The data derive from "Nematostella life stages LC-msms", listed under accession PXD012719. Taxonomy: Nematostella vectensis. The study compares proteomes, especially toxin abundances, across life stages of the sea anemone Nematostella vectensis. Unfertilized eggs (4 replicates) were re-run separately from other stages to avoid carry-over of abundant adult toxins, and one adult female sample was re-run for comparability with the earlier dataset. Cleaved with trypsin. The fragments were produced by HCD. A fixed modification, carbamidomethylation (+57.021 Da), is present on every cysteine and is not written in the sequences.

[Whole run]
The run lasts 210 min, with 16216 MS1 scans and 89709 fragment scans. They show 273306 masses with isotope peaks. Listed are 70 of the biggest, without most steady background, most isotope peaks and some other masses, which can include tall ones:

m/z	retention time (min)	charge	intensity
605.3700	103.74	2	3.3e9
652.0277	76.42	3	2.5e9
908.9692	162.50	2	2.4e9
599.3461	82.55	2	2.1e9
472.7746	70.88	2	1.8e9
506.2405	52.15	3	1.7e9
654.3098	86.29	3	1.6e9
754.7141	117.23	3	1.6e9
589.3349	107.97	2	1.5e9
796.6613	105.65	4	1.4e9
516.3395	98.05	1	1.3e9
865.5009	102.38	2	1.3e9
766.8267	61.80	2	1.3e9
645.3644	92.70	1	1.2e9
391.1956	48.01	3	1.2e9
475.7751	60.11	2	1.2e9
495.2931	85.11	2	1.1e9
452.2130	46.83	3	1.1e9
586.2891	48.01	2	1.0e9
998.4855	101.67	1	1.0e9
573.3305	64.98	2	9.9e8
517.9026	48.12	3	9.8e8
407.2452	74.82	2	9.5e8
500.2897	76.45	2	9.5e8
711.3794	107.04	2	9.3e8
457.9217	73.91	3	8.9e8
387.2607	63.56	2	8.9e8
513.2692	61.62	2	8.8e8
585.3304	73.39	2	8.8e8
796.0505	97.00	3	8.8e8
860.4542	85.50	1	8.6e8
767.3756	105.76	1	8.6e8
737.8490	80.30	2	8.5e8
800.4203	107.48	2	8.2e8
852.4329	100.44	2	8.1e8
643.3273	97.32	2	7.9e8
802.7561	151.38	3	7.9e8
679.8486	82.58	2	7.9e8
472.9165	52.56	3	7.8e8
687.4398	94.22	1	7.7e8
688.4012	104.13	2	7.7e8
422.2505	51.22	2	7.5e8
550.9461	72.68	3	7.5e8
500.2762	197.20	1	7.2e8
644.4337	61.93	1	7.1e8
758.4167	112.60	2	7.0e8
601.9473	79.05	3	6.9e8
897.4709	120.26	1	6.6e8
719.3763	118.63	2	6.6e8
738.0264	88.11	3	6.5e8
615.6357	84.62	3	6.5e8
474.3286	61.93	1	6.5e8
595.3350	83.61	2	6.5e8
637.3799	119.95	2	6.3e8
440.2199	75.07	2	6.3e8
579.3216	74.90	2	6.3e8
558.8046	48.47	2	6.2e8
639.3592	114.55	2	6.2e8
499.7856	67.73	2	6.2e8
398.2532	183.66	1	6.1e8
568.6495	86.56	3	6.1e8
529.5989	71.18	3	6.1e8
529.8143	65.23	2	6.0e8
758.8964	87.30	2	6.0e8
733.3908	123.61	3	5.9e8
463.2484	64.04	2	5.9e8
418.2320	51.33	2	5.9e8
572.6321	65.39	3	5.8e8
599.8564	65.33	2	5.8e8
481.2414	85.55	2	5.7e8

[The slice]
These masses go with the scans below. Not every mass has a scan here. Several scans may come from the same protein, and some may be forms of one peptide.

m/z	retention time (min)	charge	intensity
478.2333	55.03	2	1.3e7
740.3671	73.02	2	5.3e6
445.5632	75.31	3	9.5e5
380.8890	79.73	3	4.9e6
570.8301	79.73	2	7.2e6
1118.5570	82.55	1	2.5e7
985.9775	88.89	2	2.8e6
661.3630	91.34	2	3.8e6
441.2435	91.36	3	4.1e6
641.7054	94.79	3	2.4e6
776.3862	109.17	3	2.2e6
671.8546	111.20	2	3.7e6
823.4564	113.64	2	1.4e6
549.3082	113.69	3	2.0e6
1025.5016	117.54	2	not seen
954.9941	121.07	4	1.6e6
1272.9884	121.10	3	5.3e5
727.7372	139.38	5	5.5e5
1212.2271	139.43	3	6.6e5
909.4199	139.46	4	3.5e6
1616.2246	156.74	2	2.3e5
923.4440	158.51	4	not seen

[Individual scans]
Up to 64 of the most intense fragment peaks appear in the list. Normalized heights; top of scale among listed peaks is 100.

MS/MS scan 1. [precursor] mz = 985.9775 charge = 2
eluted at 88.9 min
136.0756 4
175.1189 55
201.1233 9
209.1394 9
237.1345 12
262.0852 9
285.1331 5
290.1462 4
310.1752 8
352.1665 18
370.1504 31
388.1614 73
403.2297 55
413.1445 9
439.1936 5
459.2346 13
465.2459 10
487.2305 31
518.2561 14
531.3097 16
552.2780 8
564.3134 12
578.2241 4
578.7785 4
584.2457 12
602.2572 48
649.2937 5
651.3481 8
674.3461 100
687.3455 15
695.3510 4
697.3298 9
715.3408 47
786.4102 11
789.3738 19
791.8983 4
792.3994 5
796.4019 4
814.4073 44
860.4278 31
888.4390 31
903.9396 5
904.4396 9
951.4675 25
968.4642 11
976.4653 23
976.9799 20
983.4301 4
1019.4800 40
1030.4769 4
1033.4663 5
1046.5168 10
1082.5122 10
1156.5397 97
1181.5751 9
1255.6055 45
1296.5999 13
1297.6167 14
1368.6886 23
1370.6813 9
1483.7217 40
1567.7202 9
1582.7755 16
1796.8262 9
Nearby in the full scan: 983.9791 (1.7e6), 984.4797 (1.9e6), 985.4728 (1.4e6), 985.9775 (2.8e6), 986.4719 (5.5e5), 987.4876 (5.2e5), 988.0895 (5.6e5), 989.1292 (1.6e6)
Likeliest peptide: YSHVDLVHMVDGVDIDR isolated at M+1 - 99%
Source protein: serine--tRNA ligase (NEMVEDRAFT_v1g239510, A7RN37)
Fragment assignments: 175.1189 y1, 290.1462 y2, 403.2297 y3, 518.2561 y4, 674.3461 y6, 789.3738 y7, 888.4390 y8, 1019.4800 y9, 1156.5397 y10, 578.7785 y10++, 1255.6055 y11, 1368.6886 y12, 1483.7217 y13, 1582.7755 y14, 791.8983 y14++, 860.4278 y15++, 903.9396 y16++, 388.1614 b3, 487.2305 b4, 602.2572 b5, 715.3408 b6, 814.4073 b7, 951.4675 b8, 1082.5122 b9, 1181.5751 b10, 1296.5999 b11, 1567.7202 b14, 370.1504 b3-H2O, 584.2457 b5-H2O, 697.3298 b6-H2O, 796.4019 b7-H2O, 459.2346 a4, 687.3455 a6, 786.4102 a7, 976.4653 precursor-H2O++, 209.1394 int HV-CO, 237.1345 int HV, 439.1936 int SHVD, 465.2459 int HVDL, 136.0756 Y immonium, 792.3994 y14++ M+1, 904.4396 y16++ M+1

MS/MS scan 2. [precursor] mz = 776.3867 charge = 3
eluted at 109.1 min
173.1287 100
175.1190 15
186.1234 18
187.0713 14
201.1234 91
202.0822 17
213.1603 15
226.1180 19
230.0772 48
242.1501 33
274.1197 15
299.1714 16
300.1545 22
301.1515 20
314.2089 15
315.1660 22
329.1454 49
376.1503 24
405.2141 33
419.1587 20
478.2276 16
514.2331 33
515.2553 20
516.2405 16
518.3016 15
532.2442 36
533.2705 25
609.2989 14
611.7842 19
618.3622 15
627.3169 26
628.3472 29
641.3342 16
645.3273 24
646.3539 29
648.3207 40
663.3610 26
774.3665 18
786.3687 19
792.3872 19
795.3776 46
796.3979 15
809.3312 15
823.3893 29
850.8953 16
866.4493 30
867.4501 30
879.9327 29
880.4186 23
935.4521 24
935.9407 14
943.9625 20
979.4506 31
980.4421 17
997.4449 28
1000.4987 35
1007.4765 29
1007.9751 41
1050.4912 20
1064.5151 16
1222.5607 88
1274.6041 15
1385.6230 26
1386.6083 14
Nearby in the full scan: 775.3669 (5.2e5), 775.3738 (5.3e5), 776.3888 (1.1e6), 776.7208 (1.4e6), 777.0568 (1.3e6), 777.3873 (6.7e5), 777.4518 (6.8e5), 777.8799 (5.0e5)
Likeliest peptide: SLISNLEGKYPQSDFPCLMK - 90%
Source protein: Signal recognition particle subunit SRP72 (NEMVEDRAFT_v1g85930, A7RLD9)
Fragment assignments: 648.3207 y5, 997.4449 y8, 1222.5607 y10, 611.7842 y10++, 1385.6230 y11, 1007.4765 y17++, 201.1234 b2, 314.2089 b3, 879.9327 b16-H2O++, 173.1287 a2, 300.1545 int LEG, 315.1660 int ISN, 478.2276 int EGKY, 1007.9751 y17++ M+1

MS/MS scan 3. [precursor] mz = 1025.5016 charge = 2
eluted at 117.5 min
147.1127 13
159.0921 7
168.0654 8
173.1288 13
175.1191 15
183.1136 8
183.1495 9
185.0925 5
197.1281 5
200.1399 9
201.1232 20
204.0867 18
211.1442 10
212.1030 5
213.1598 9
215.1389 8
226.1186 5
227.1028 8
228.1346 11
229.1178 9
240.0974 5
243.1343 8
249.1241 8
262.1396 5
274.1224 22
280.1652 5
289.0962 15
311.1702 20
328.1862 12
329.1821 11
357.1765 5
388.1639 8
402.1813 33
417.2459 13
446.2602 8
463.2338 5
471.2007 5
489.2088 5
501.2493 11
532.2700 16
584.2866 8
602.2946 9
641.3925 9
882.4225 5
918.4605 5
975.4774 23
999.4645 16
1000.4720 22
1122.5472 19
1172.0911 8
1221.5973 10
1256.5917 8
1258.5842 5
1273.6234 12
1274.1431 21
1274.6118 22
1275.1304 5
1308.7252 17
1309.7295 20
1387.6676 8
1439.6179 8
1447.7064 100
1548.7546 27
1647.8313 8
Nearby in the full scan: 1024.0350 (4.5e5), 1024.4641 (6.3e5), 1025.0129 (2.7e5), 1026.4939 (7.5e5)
Likeliest peptide: LCQVTPEVFGSLADDIER isolated at M+1 - 99%
Source protein: AAA+ ATPase domain-containing protein (NEMVEDRAFT_v1g245829, A7SK91)
Fragment assignments: 175.1191 y1, 417.2459 y3, 532.2700 y4, 918.4605 y8, 975.4774 y9, 1122.5472 y10, 1221.5973 y11, 1447.7064 y13, 1548.7546 y14, 1647.8313 y15, 274.1224 b2, 402.1813 b3, 501.2493 b4, 602.2946 b5, 584.2866 b5-H2O, 311.1702 int QVT-H2O, 329.1821 int QVT, 388.1639 int CQV

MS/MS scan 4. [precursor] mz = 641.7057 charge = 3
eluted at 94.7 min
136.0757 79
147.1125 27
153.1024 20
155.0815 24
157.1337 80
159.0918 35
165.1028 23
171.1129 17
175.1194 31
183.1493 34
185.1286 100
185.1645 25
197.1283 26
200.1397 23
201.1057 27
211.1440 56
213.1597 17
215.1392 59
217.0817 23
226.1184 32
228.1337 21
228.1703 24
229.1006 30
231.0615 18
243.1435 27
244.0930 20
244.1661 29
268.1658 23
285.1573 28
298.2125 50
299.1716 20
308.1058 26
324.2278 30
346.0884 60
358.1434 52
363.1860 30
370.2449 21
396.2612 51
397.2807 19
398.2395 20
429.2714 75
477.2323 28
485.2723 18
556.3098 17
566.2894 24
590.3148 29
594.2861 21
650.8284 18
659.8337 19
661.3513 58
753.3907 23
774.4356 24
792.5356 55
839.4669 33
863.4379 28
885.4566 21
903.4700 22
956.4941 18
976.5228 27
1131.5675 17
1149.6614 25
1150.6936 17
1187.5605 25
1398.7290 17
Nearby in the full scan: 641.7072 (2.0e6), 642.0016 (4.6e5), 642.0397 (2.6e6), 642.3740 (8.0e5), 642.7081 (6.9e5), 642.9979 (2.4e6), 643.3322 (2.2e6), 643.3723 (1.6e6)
Likeliest peptide: IAIVKPGIPMEIALNKES - 99%
Source protein: Hypoxia up-regulated protein 1 (NEMVEDRAFT_v1g172038, A7SM46)
Fragment assignments: 363.1860 y3, 477.2323 y4, 590.3148 y5, 661.3513 y6, 774.4356 y7, 903.4700 y8, 1131.5675 y10, 566.2894 y10++, 1398.7290 y13, 185.1286 b2, 298.2125 b3, 397.2807 b4, 792.5356 b8, 1149.6614 b11, 217.0817 y2-H2O, 157.1337 a2, 268.1658 int PGI, 299.1716 int ALN, 358.1434 int PME, 396.2612 int KPGI, 485.2723 int LNKE

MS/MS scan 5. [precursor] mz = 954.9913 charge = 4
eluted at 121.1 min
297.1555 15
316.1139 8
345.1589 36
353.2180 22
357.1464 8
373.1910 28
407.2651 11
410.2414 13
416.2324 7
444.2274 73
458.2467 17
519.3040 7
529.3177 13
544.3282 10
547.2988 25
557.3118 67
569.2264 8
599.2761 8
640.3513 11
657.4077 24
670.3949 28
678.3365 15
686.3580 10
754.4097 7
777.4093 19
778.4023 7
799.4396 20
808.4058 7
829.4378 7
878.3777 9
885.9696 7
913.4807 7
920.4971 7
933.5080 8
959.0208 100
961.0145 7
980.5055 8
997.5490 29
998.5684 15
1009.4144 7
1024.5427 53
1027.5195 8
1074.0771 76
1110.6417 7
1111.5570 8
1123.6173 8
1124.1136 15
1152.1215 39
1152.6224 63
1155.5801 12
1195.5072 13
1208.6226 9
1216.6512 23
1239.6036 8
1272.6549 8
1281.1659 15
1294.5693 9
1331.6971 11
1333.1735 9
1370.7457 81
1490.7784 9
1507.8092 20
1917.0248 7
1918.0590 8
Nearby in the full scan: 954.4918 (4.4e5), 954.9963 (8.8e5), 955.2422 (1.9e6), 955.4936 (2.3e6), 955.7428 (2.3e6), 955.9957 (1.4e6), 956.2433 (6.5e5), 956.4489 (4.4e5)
Likeliest peptide: VICAILENNQTEEGVVMPQALHPYLPQDLHFLK - 99%
Source protein: serine--tRNA ligase (NEMVEDRAFT_v1g239510, A7RN37)
Fragment assignments: 407.2651 y3, 544.3282 y4, 657.4077 y5, 997.5490 y8, 1110.6417 y9, 1370.7457 y11, 1507.8092 y12, 754.4097 y12++, 1917.0248 y16, 959.0208 y16++, 1024.5427 y17++, 1074.0771 y18++, 1123.6173 y19++, 1152.1215 y20++, 1216.6512 y21++, 1281.1659 y22++, 1331.6971 y23++, 373.1910 b3, 444.2274 b4, 557.3118 b5, 670.3949 b6, 799.4396 b7, 913.4807 b8, 1027.5195 b9, 1155.5801 b10, 547.2988 y9-NH3++, 1490.7784 y12-NH3, 1239.6036 b11-NH3, 416.2324 a4, 529.3177 a5, 297.1555 int PQA, 316.1139 int EEG, 345.1589 int ICA, 410.2414 int PQAL, 458.2467 int ICAI, 1124.1136 y19++ M+1, 1152.6224 y20++ M+1

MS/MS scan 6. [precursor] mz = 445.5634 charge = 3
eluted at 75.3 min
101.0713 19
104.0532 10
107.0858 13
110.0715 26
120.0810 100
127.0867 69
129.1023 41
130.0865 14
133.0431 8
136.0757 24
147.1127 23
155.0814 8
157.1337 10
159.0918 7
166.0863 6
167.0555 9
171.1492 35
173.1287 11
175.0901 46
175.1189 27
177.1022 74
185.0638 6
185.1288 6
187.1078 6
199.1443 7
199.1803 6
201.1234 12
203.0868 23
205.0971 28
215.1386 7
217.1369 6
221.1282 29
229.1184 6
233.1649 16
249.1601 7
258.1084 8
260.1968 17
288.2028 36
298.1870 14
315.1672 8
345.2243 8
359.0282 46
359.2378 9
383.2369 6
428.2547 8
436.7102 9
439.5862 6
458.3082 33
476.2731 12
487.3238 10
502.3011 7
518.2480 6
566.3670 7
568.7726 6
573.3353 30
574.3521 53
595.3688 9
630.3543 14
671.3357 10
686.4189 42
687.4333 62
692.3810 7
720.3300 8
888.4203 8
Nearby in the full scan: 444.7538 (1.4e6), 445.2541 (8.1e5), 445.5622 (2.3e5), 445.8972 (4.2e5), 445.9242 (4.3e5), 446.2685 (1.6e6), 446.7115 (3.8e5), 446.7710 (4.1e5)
Likeliest peptide: VVTFNDHDFLK - 99%
Source protein: AAA+ ATPase domain-containing protein (NEMVEDRAFT_v1g245829, A7SK91)
Fragment assignments: 147.1127 y1, 260.1968 y2, 888.4203 y7, 518.2480 y8++, 568.7726 y9++, 199.1443 b2, 129.1023 y1-H2O, 130.0865 y1-NH3, 171.1492 a2, 110.0715 H immonium, 120.0810 F immonium

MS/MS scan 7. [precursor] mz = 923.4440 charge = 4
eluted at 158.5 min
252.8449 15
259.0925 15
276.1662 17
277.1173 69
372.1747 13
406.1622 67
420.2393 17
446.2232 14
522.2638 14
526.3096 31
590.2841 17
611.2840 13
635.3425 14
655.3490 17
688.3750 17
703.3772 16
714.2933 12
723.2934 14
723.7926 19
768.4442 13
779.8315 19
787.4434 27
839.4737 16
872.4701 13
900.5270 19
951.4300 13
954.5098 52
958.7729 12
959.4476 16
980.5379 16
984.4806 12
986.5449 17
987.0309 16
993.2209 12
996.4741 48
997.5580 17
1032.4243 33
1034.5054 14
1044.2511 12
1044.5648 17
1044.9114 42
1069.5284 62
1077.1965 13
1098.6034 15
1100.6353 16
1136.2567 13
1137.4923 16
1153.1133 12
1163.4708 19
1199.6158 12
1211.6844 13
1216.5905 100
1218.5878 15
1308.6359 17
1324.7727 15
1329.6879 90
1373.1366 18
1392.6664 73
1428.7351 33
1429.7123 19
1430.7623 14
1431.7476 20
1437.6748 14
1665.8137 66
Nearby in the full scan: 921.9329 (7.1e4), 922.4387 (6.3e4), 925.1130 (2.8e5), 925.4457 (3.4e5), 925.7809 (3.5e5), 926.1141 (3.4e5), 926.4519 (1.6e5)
Likeliest peptide: AIFEEILEEYN(+0.98)MDHAPMNLVLFDDALEHLTR isolated at M+1 - 50%; or AIFEEILEEYNMDHAPMN(+0.98)LVLFDDALEHLTR isolated at M+1 - 35%
Source protein: AAA+ ATPase domain-containing protein (NEMVEDRAFT_v1g245829, A7SK91)
Fragment assignments for the leading candidate: 276.1662 y2, 526.3096 y4, 655.3490 y5, 768.4442 y6, 839.4737 y7, 420.2393 y7++, 954.5098 y8, 1069.5284 y9, 1216.5905 y10, 1329.6879 y11, 1428.7351 y12, 1308.6359 y22++, 1373.1366 y23++, 1437.6748 y24++, 958.7729 y24+++, 996.4741 y25+++, 1077.1965 y27+++, 590.2841 b5, 703.3772 b6, 1218.5878 y21-NH3++, 259.0925 int EE, 277.1173 int FE, 372.1747 int EEI, 406.1622 int FEE

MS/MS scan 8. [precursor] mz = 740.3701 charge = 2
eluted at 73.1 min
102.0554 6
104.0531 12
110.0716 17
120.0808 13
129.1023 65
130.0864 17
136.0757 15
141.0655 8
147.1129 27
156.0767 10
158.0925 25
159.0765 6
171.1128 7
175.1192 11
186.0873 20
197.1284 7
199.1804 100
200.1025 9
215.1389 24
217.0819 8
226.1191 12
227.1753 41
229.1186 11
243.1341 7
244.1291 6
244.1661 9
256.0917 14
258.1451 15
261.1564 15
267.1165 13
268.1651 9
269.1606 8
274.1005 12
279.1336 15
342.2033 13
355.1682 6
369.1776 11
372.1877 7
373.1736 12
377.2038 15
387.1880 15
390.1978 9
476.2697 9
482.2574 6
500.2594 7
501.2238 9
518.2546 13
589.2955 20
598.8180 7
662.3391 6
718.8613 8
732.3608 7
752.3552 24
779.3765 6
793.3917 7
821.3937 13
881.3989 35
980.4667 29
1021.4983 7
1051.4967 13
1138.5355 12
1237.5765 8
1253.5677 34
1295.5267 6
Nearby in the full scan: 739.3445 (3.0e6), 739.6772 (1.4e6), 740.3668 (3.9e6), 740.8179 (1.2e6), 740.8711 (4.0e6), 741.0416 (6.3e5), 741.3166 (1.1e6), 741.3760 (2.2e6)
Likeliest peptide: LLDSAVEYAQENK - 99%
Source protein: Signal recognition particle subunit SRP72 (NEMVEDRAFT_v1g85930, A7RLD9)
Fragment assignments: 147.1129 y1, 261.1564 y2, 390.1978 y3, 518.2546 y4, 589.2955 y5, 752.3552 y6, 881.3989 y7, 980.4667 y8, 1051.4967 y9, 1138.5355 y10, 1253.5677 y11, 227.1753 b2, 342.2033 b3, 129.1023 y1-H2O, 130.0864 y1-NH3, 244.1291 y2-NH3, 372.1877 y3-H2O, 373.1736 y3-NH3, 501.2238 y4-NH3, 482.2574 b5-H2O, 199.1804 a2, 141.0655 int SA-H2O, 159.0765 int SA, 171.1128 int AV, 200.1025 int AQ, 229.1186 int LD, 256.0917 int DSA-H2O, 258.1451 int SAV, 274.1005 int DSA, 387.1880 int LDSA, 102.0554 E immonium, 136.0757 Y immonium

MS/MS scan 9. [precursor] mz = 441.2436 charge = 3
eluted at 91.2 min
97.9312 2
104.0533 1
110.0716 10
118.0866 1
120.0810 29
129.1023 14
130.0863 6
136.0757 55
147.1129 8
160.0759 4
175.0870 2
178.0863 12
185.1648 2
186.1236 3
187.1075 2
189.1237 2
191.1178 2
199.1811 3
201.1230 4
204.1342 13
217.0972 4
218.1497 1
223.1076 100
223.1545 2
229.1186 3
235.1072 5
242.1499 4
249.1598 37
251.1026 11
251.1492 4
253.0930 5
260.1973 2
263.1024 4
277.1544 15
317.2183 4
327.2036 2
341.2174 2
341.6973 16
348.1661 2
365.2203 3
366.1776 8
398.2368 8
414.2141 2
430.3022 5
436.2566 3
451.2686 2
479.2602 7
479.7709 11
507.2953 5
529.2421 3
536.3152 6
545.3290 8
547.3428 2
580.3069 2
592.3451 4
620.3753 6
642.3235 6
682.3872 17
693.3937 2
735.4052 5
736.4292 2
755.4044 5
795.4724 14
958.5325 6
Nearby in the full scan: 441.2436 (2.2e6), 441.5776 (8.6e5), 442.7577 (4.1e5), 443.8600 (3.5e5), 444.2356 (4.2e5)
Likeliest peptide: SYIYLHDLLGK - 99%
Source protein: Hypoxia up-regulated protein 1 (NEMVEDRAFT_v1g172038, A7SM46)
Fragment assignments: 147.1129 y1, 204.1342 y2, 317.2183 y3, 430.3022 y4, 545.3290 y5, 682.3872 y6, 341.6973 y6++, 795.4724 y7, 398.2368 y7++, 958.5325 y8, 479.7709 y8++, 536.3152 y9++, 251.1026 b2, 129.1023 y1-H2O, 130.0863 y1-NH3, 186.1236 y2-H2O, 187.1075 y2-NH3, 223.1076 a2, 201.1230 int DL-CO, 223.1545 int LH-CO, 229.1186 int DL, 249.1598 int YI-CO, 251.1492 int LH, 253.0930 int HD, 277.1544 int YI, 366.1776 int LHD, 414.2141 int YLH, 479.2602 int LHDL, 529.2421 int YLHD, 110.0716 H immonium, 136.0757 Y immonium

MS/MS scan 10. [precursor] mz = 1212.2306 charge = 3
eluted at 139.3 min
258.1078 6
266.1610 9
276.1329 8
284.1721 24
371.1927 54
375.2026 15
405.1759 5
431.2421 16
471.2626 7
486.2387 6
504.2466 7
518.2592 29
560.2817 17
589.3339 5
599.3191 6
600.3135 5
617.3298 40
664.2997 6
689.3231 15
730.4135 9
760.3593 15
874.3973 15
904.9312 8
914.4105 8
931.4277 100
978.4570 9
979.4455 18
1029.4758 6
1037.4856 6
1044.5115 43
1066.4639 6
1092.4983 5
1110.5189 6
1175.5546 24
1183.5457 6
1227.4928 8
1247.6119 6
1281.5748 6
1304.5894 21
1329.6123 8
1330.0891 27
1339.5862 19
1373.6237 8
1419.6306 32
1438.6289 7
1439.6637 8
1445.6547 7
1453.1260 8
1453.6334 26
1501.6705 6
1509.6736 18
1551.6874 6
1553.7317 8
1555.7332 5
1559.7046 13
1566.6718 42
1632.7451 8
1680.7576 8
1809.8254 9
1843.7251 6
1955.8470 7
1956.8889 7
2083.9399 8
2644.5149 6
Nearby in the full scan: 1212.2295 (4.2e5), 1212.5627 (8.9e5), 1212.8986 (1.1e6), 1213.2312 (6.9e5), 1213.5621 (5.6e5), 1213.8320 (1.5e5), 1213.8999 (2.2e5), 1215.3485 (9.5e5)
Likeliest peptide: IEQFVICSPHDNISWEIFDEMIGNAEEFHK - 99%
Source protein: serine--tRNA ligase (NEMVEDRAFT_v1g239510, A7RN37)
Fragment assignments: 284.1721 y2, 431.2421 y3, 560.2817 y4, 689.3231 y5, 760.3593 y6, 874.3973 y7, 931.4277 y8, 1044.5115 y9, 1175.5546 y10, 1304.5894 y11, 1419.6306 y12, 1566.6718 y13, 1329.6123 y22++, 1453.1260 y24++, 1509.6736 y25++, 1632.7451 y27++, 371.1927 b3, 518.2592 b4, 617.3298 b5, 730.4135 b6, 1553.7317 b13, 978.4570 b16++, 266.1610 y2-H2O, 914.4105 y8-NH3, 599.3191 b5-H2O, 600.3135 b5-NH3, 1809.8254 b15-NH3, 904.9312 b15-H2O++, 589.3339 a5, 258.1078 int EQ, 276.1329 int QF, 375.2026 int QFV, 405.1759 int EQF, 504.2466 int EQFV, 1453.6334 y24++ M+1

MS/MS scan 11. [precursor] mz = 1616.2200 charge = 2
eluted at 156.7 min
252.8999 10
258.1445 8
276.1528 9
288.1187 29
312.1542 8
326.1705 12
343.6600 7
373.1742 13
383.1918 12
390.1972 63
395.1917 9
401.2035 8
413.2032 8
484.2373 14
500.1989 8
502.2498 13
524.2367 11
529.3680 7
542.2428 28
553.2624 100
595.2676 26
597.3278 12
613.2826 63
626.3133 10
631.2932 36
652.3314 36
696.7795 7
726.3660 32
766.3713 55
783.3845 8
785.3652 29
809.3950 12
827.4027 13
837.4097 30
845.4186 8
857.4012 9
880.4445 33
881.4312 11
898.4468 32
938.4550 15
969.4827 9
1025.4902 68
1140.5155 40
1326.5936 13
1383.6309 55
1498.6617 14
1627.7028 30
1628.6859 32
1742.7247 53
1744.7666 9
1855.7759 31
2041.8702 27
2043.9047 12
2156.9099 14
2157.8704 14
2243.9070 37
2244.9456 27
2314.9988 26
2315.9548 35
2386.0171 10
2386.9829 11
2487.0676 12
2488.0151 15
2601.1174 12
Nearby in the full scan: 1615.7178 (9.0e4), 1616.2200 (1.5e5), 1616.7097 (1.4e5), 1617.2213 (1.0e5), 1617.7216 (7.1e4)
Likeliest peptide: ETISEALTAASDWLDEDGWDSTANVYNEK isolated at M+1 - 99%
Source protein: Hypoxia up-regulated protein 1 (NEMVEDRAFT_v1g172038, A7SM46)
Fragment assignments: 276.1528 y2, 390.1972 y3, 553.2624 y4, 652.3314 y5, 766.3713 y6, 837.4097 y7, 938.4550 y8, 1025.4902 y9, 1140.5155 y10, 1326.5936 y11, 1383.6309 y12, 1498.6617 y13, 1627.7028 y14, 1742.7247 y15, 1855.7759 y16, 2041.8702 y17, 2156.9099 y18, 2243.9070 y19, 2314.9988 y20, 2386.0171 y21, 2487.0676 y22, 631.2932 b6, 845.4186 b8, 258.1445 y2-H2O, 373.1742 y3-NH3, 326.1705 b3-H2O, 413.2032 b4-H2O, 542.2428 b5-H2O, 613.2826 b6-H2O, 726.3660 b7-H2O, 827.4027 b8-H2O, 898.4468 b9-H2O, 969.4827 b10-H2O, 288.1187 int SEA, 401.2035 int ISEA

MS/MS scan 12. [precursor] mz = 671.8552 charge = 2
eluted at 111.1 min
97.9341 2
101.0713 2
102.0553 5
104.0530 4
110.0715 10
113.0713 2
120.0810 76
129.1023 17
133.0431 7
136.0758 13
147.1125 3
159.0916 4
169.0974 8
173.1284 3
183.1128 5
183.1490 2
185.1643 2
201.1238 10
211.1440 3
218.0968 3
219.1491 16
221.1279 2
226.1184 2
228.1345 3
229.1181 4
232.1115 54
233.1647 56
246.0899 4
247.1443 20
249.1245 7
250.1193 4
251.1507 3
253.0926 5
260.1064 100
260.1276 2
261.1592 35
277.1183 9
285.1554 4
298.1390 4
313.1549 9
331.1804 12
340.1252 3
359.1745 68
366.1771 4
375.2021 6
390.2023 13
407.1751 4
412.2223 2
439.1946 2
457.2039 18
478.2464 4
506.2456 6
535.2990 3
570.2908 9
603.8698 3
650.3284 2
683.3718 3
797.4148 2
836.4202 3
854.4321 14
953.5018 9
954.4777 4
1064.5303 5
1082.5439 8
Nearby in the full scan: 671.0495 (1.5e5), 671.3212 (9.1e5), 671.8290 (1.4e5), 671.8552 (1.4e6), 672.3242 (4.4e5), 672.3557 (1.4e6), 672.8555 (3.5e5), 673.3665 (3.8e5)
Likeliest peptide: LFEVGNILHDSV - 99%
Source protein: serine--tRNA ligase (NEMVEDRAFT_v1g239510, A7RN37)
Fragment assignments: 457.2039 y4, 570.2908 y5, 683.3718 y6, 797.4148 y7, 854.4321 y8, 953.5018 y9, 1082.5439 y10, 261.1592 b2, 390.2023 b3, 439.1946 y4-H2O, 836.4202 y8-H2O, 1064.5303 y10-H2O, 233.1647 a2, 285.1554 int GNI, 340.1252 int HDS, 366.1771 int LHD, 102.0553 E immonium, 110.0715 H immonium, 120.0810 F immonium

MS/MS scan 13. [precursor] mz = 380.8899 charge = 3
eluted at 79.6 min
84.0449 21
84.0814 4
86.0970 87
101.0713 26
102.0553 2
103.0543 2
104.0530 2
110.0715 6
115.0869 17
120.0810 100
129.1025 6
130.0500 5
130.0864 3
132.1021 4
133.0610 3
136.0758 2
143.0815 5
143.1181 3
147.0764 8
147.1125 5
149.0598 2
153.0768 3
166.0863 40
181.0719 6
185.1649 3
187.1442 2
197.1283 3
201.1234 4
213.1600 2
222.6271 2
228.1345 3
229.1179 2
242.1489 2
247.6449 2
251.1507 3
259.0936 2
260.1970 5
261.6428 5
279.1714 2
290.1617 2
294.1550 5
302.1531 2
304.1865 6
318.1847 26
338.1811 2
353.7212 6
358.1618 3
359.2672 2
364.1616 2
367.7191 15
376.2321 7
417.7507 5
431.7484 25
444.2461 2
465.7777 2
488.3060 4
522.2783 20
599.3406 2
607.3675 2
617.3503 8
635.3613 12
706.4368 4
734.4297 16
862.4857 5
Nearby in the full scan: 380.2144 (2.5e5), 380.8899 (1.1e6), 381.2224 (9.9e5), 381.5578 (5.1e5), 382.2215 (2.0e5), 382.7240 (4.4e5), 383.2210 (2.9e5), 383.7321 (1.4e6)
Likeliest peptide: LRDHLVQLF - 95%
Source protein: Hypoxia up-regulated protein 1 (NEMVEDRAFT_v1g172038, A7SM46)
Fragment assignments: 166.0863 y1, 279.1714 y2, 522.2783 b4, 261.6428 b4++, 635.3613 b5, 318.1847 b5++, 734.4297 b6, 367.7191 b6++, 862.4857 b7, 431.7484 b7++, 617.3503 b5-H2O, 607.3675 a5, 706.4368 a6, 185.1649 int LV-CO, 213.1600 int LV, 228.1345 int VQ, 242.1489 int QL, 251.1507 int HL, 84.0449 Q-NH3 immonium, 86.0970 L/I immonium, 101.0713 Q immonium, 110.0715 H immonium, 120.0810 F immonium

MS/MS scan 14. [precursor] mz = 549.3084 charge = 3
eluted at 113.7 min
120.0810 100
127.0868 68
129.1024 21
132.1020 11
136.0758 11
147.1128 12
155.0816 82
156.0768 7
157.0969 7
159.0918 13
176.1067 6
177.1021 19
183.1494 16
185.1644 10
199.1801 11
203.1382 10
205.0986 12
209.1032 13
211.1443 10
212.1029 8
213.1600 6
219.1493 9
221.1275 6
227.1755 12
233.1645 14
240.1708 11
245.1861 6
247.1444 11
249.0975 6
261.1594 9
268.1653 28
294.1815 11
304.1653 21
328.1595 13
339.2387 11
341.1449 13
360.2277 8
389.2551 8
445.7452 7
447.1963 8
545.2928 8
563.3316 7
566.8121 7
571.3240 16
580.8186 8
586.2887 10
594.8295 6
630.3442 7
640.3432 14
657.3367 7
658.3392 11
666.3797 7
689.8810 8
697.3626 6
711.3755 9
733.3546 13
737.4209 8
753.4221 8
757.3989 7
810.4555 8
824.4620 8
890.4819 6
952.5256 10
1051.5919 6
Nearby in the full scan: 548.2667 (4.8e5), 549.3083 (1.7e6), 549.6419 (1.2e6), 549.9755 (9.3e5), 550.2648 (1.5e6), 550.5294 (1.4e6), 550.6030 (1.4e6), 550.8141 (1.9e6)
Likeliest peptide: GPLVFLEHALIQHAT - 99%
Source protein: serine--tRNA ligase (NEMVEDRAFT_v1g239510, A7RN37)
Fragment assignments: 328.1595 y3, 753.4221 y7, 890.4819 y8, 445.7452 y8++, 566.8121 y10++, 640.3432 y11++, 689.8810 y12++, 155.0816 b2, 268.1653 b3, 737.4209 y13-H2O++, 127.0868 a2, 240.1708 a3, 183.1494 int PL-CO, 185.1644 int LV-CO, 199.1801 int LI-CO, 209.1032 int HA, 211.1443 int PL, 213.1600 int LV, 219.1493 int VF-CO, 227.1755 int LI, 233.1645 int FL-CO, 247.1444 int VF, 261.1594 int FL, 360.2277 int LVF, 120.0810 F immonium

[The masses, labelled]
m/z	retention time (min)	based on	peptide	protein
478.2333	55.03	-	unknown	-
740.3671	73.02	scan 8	LLDSAVEYAQENK	Signal recognition particle subunit SRP72 (A7RLD9)
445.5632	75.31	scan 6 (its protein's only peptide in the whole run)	VVTFNDHDFLK	AAA+ ATPase domain-containing protein (A7SK91) (rests on one peptide)
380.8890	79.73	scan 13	LRDHLVQLF	Hypoxia up-regulated protein 1 (A7SM46)
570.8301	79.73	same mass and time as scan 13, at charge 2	LRDHLVQLF	Hypoxia up-regulated protein 1 (A7SM46)
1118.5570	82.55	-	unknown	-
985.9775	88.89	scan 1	YSHVDLVHMVDGVDIDR isolated at M+1	serine--tRNA ligase (A7RN37)
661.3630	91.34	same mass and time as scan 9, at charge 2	SYIYLHDLLGK	Hypoxia up-regulated protein 1 (A7SM46)
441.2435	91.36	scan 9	SYIYLHDLLGK	Hypoxia up-regulated protein 1 (A7SM46)
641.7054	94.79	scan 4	IAIVKPGIPMEIALNKES	Hypoxia up-regulated protein 1 (A7SM46)
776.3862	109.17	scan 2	SLISNLEGKYPQSDFPCLMK	Signal recognition particle subunit SRP72 (A7RLD9)
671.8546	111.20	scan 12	LFEVGNILHDSV	serine--tRNA ligase (A7RN37)
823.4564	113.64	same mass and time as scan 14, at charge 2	GPLVFLEHALIQHAT	serine--tRNA ligase (A7RN37)
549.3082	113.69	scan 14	GPLVFLEHALIQHAT	serine--tRNA ligase (A7RN37)
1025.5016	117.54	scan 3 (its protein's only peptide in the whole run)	LCQVTPEVFGSLADDIER isolated at M+1	AAA+ ATPase domain-containing protein (A7SK91) (rests on one peptide)
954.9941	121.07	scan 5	VICAILENNQTEEGVVMPQALHPYLPQDLHFLK	serine--tRNA ligase (A7RN37)
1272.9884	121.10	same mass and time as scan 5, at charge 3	VICAILENNQTEEGVVMPQALHPYLPQDLHFLK	serine--tRNA ligase (A7RN37)
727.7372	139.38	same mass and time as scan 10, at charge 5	IEQFVICSPHDNISWEIFDEMIGNAEEFHK	serine--tRNA ligase (A7RN37)
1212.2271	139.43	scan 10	IEQFVICSPHDNISWEIFDEMIGNAEEFHK	serine--tRNA ligase (A7RN37)
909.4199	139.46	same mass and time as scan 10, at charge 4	IEQFVICSPHDNISWEIFDEMIGNAEEFHK	serine--tRNA ligase (A7RN37)
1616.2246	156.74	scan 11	ETISEALTAASDWLDEDGWDSTANVYNEK isolated at M+1	Hypoxia up-regulated protein 1 (A7SM46)
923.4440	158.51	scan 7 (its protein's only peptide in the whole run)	AIFEEILEEYN(+0.98)MDHAPMNLVLFDDALEHLTR isolated at M+1 (uncertain)	AAA+ ATPase domain-containing protein (A7SK91) (rests on one peptide)

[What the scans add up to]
- Scans 1, 5, 10, 12 and 14: 5 peptides of serine--tRNA ligase (NEMVEDRAFT_v1g239510, A7RN37). These scans cover residues 133-144, 168-184, 198-212, 321-350 and 433-465 of its 507 residues.
- Scans 2 and 8: 2 peptides of Signal recognition particle subunit SRP72 (NEMVEDRAFT_v1g85930, A7RLD9). These scans cover residues 322-341 and 425-437 of its 651 residues.
- Scans 3, 6 and 7: 3 peptides of AAA+ ATPase domain-containing protein (NEMVEDRAFT_v1g245829, A7SK91). These scans cover residues 2617-2647, 3290-3300 and 3613-3630 of its 4309 residues.
- Scans 4, 9, 11 and 13: 4 peptides of Hypoxia up-regulated protein 1 (NEMVEDRAFT_v1g172038, A7SM46). These scans cover residues 41-58, 90-100, 277-285 and 780-808 of its 938 residues.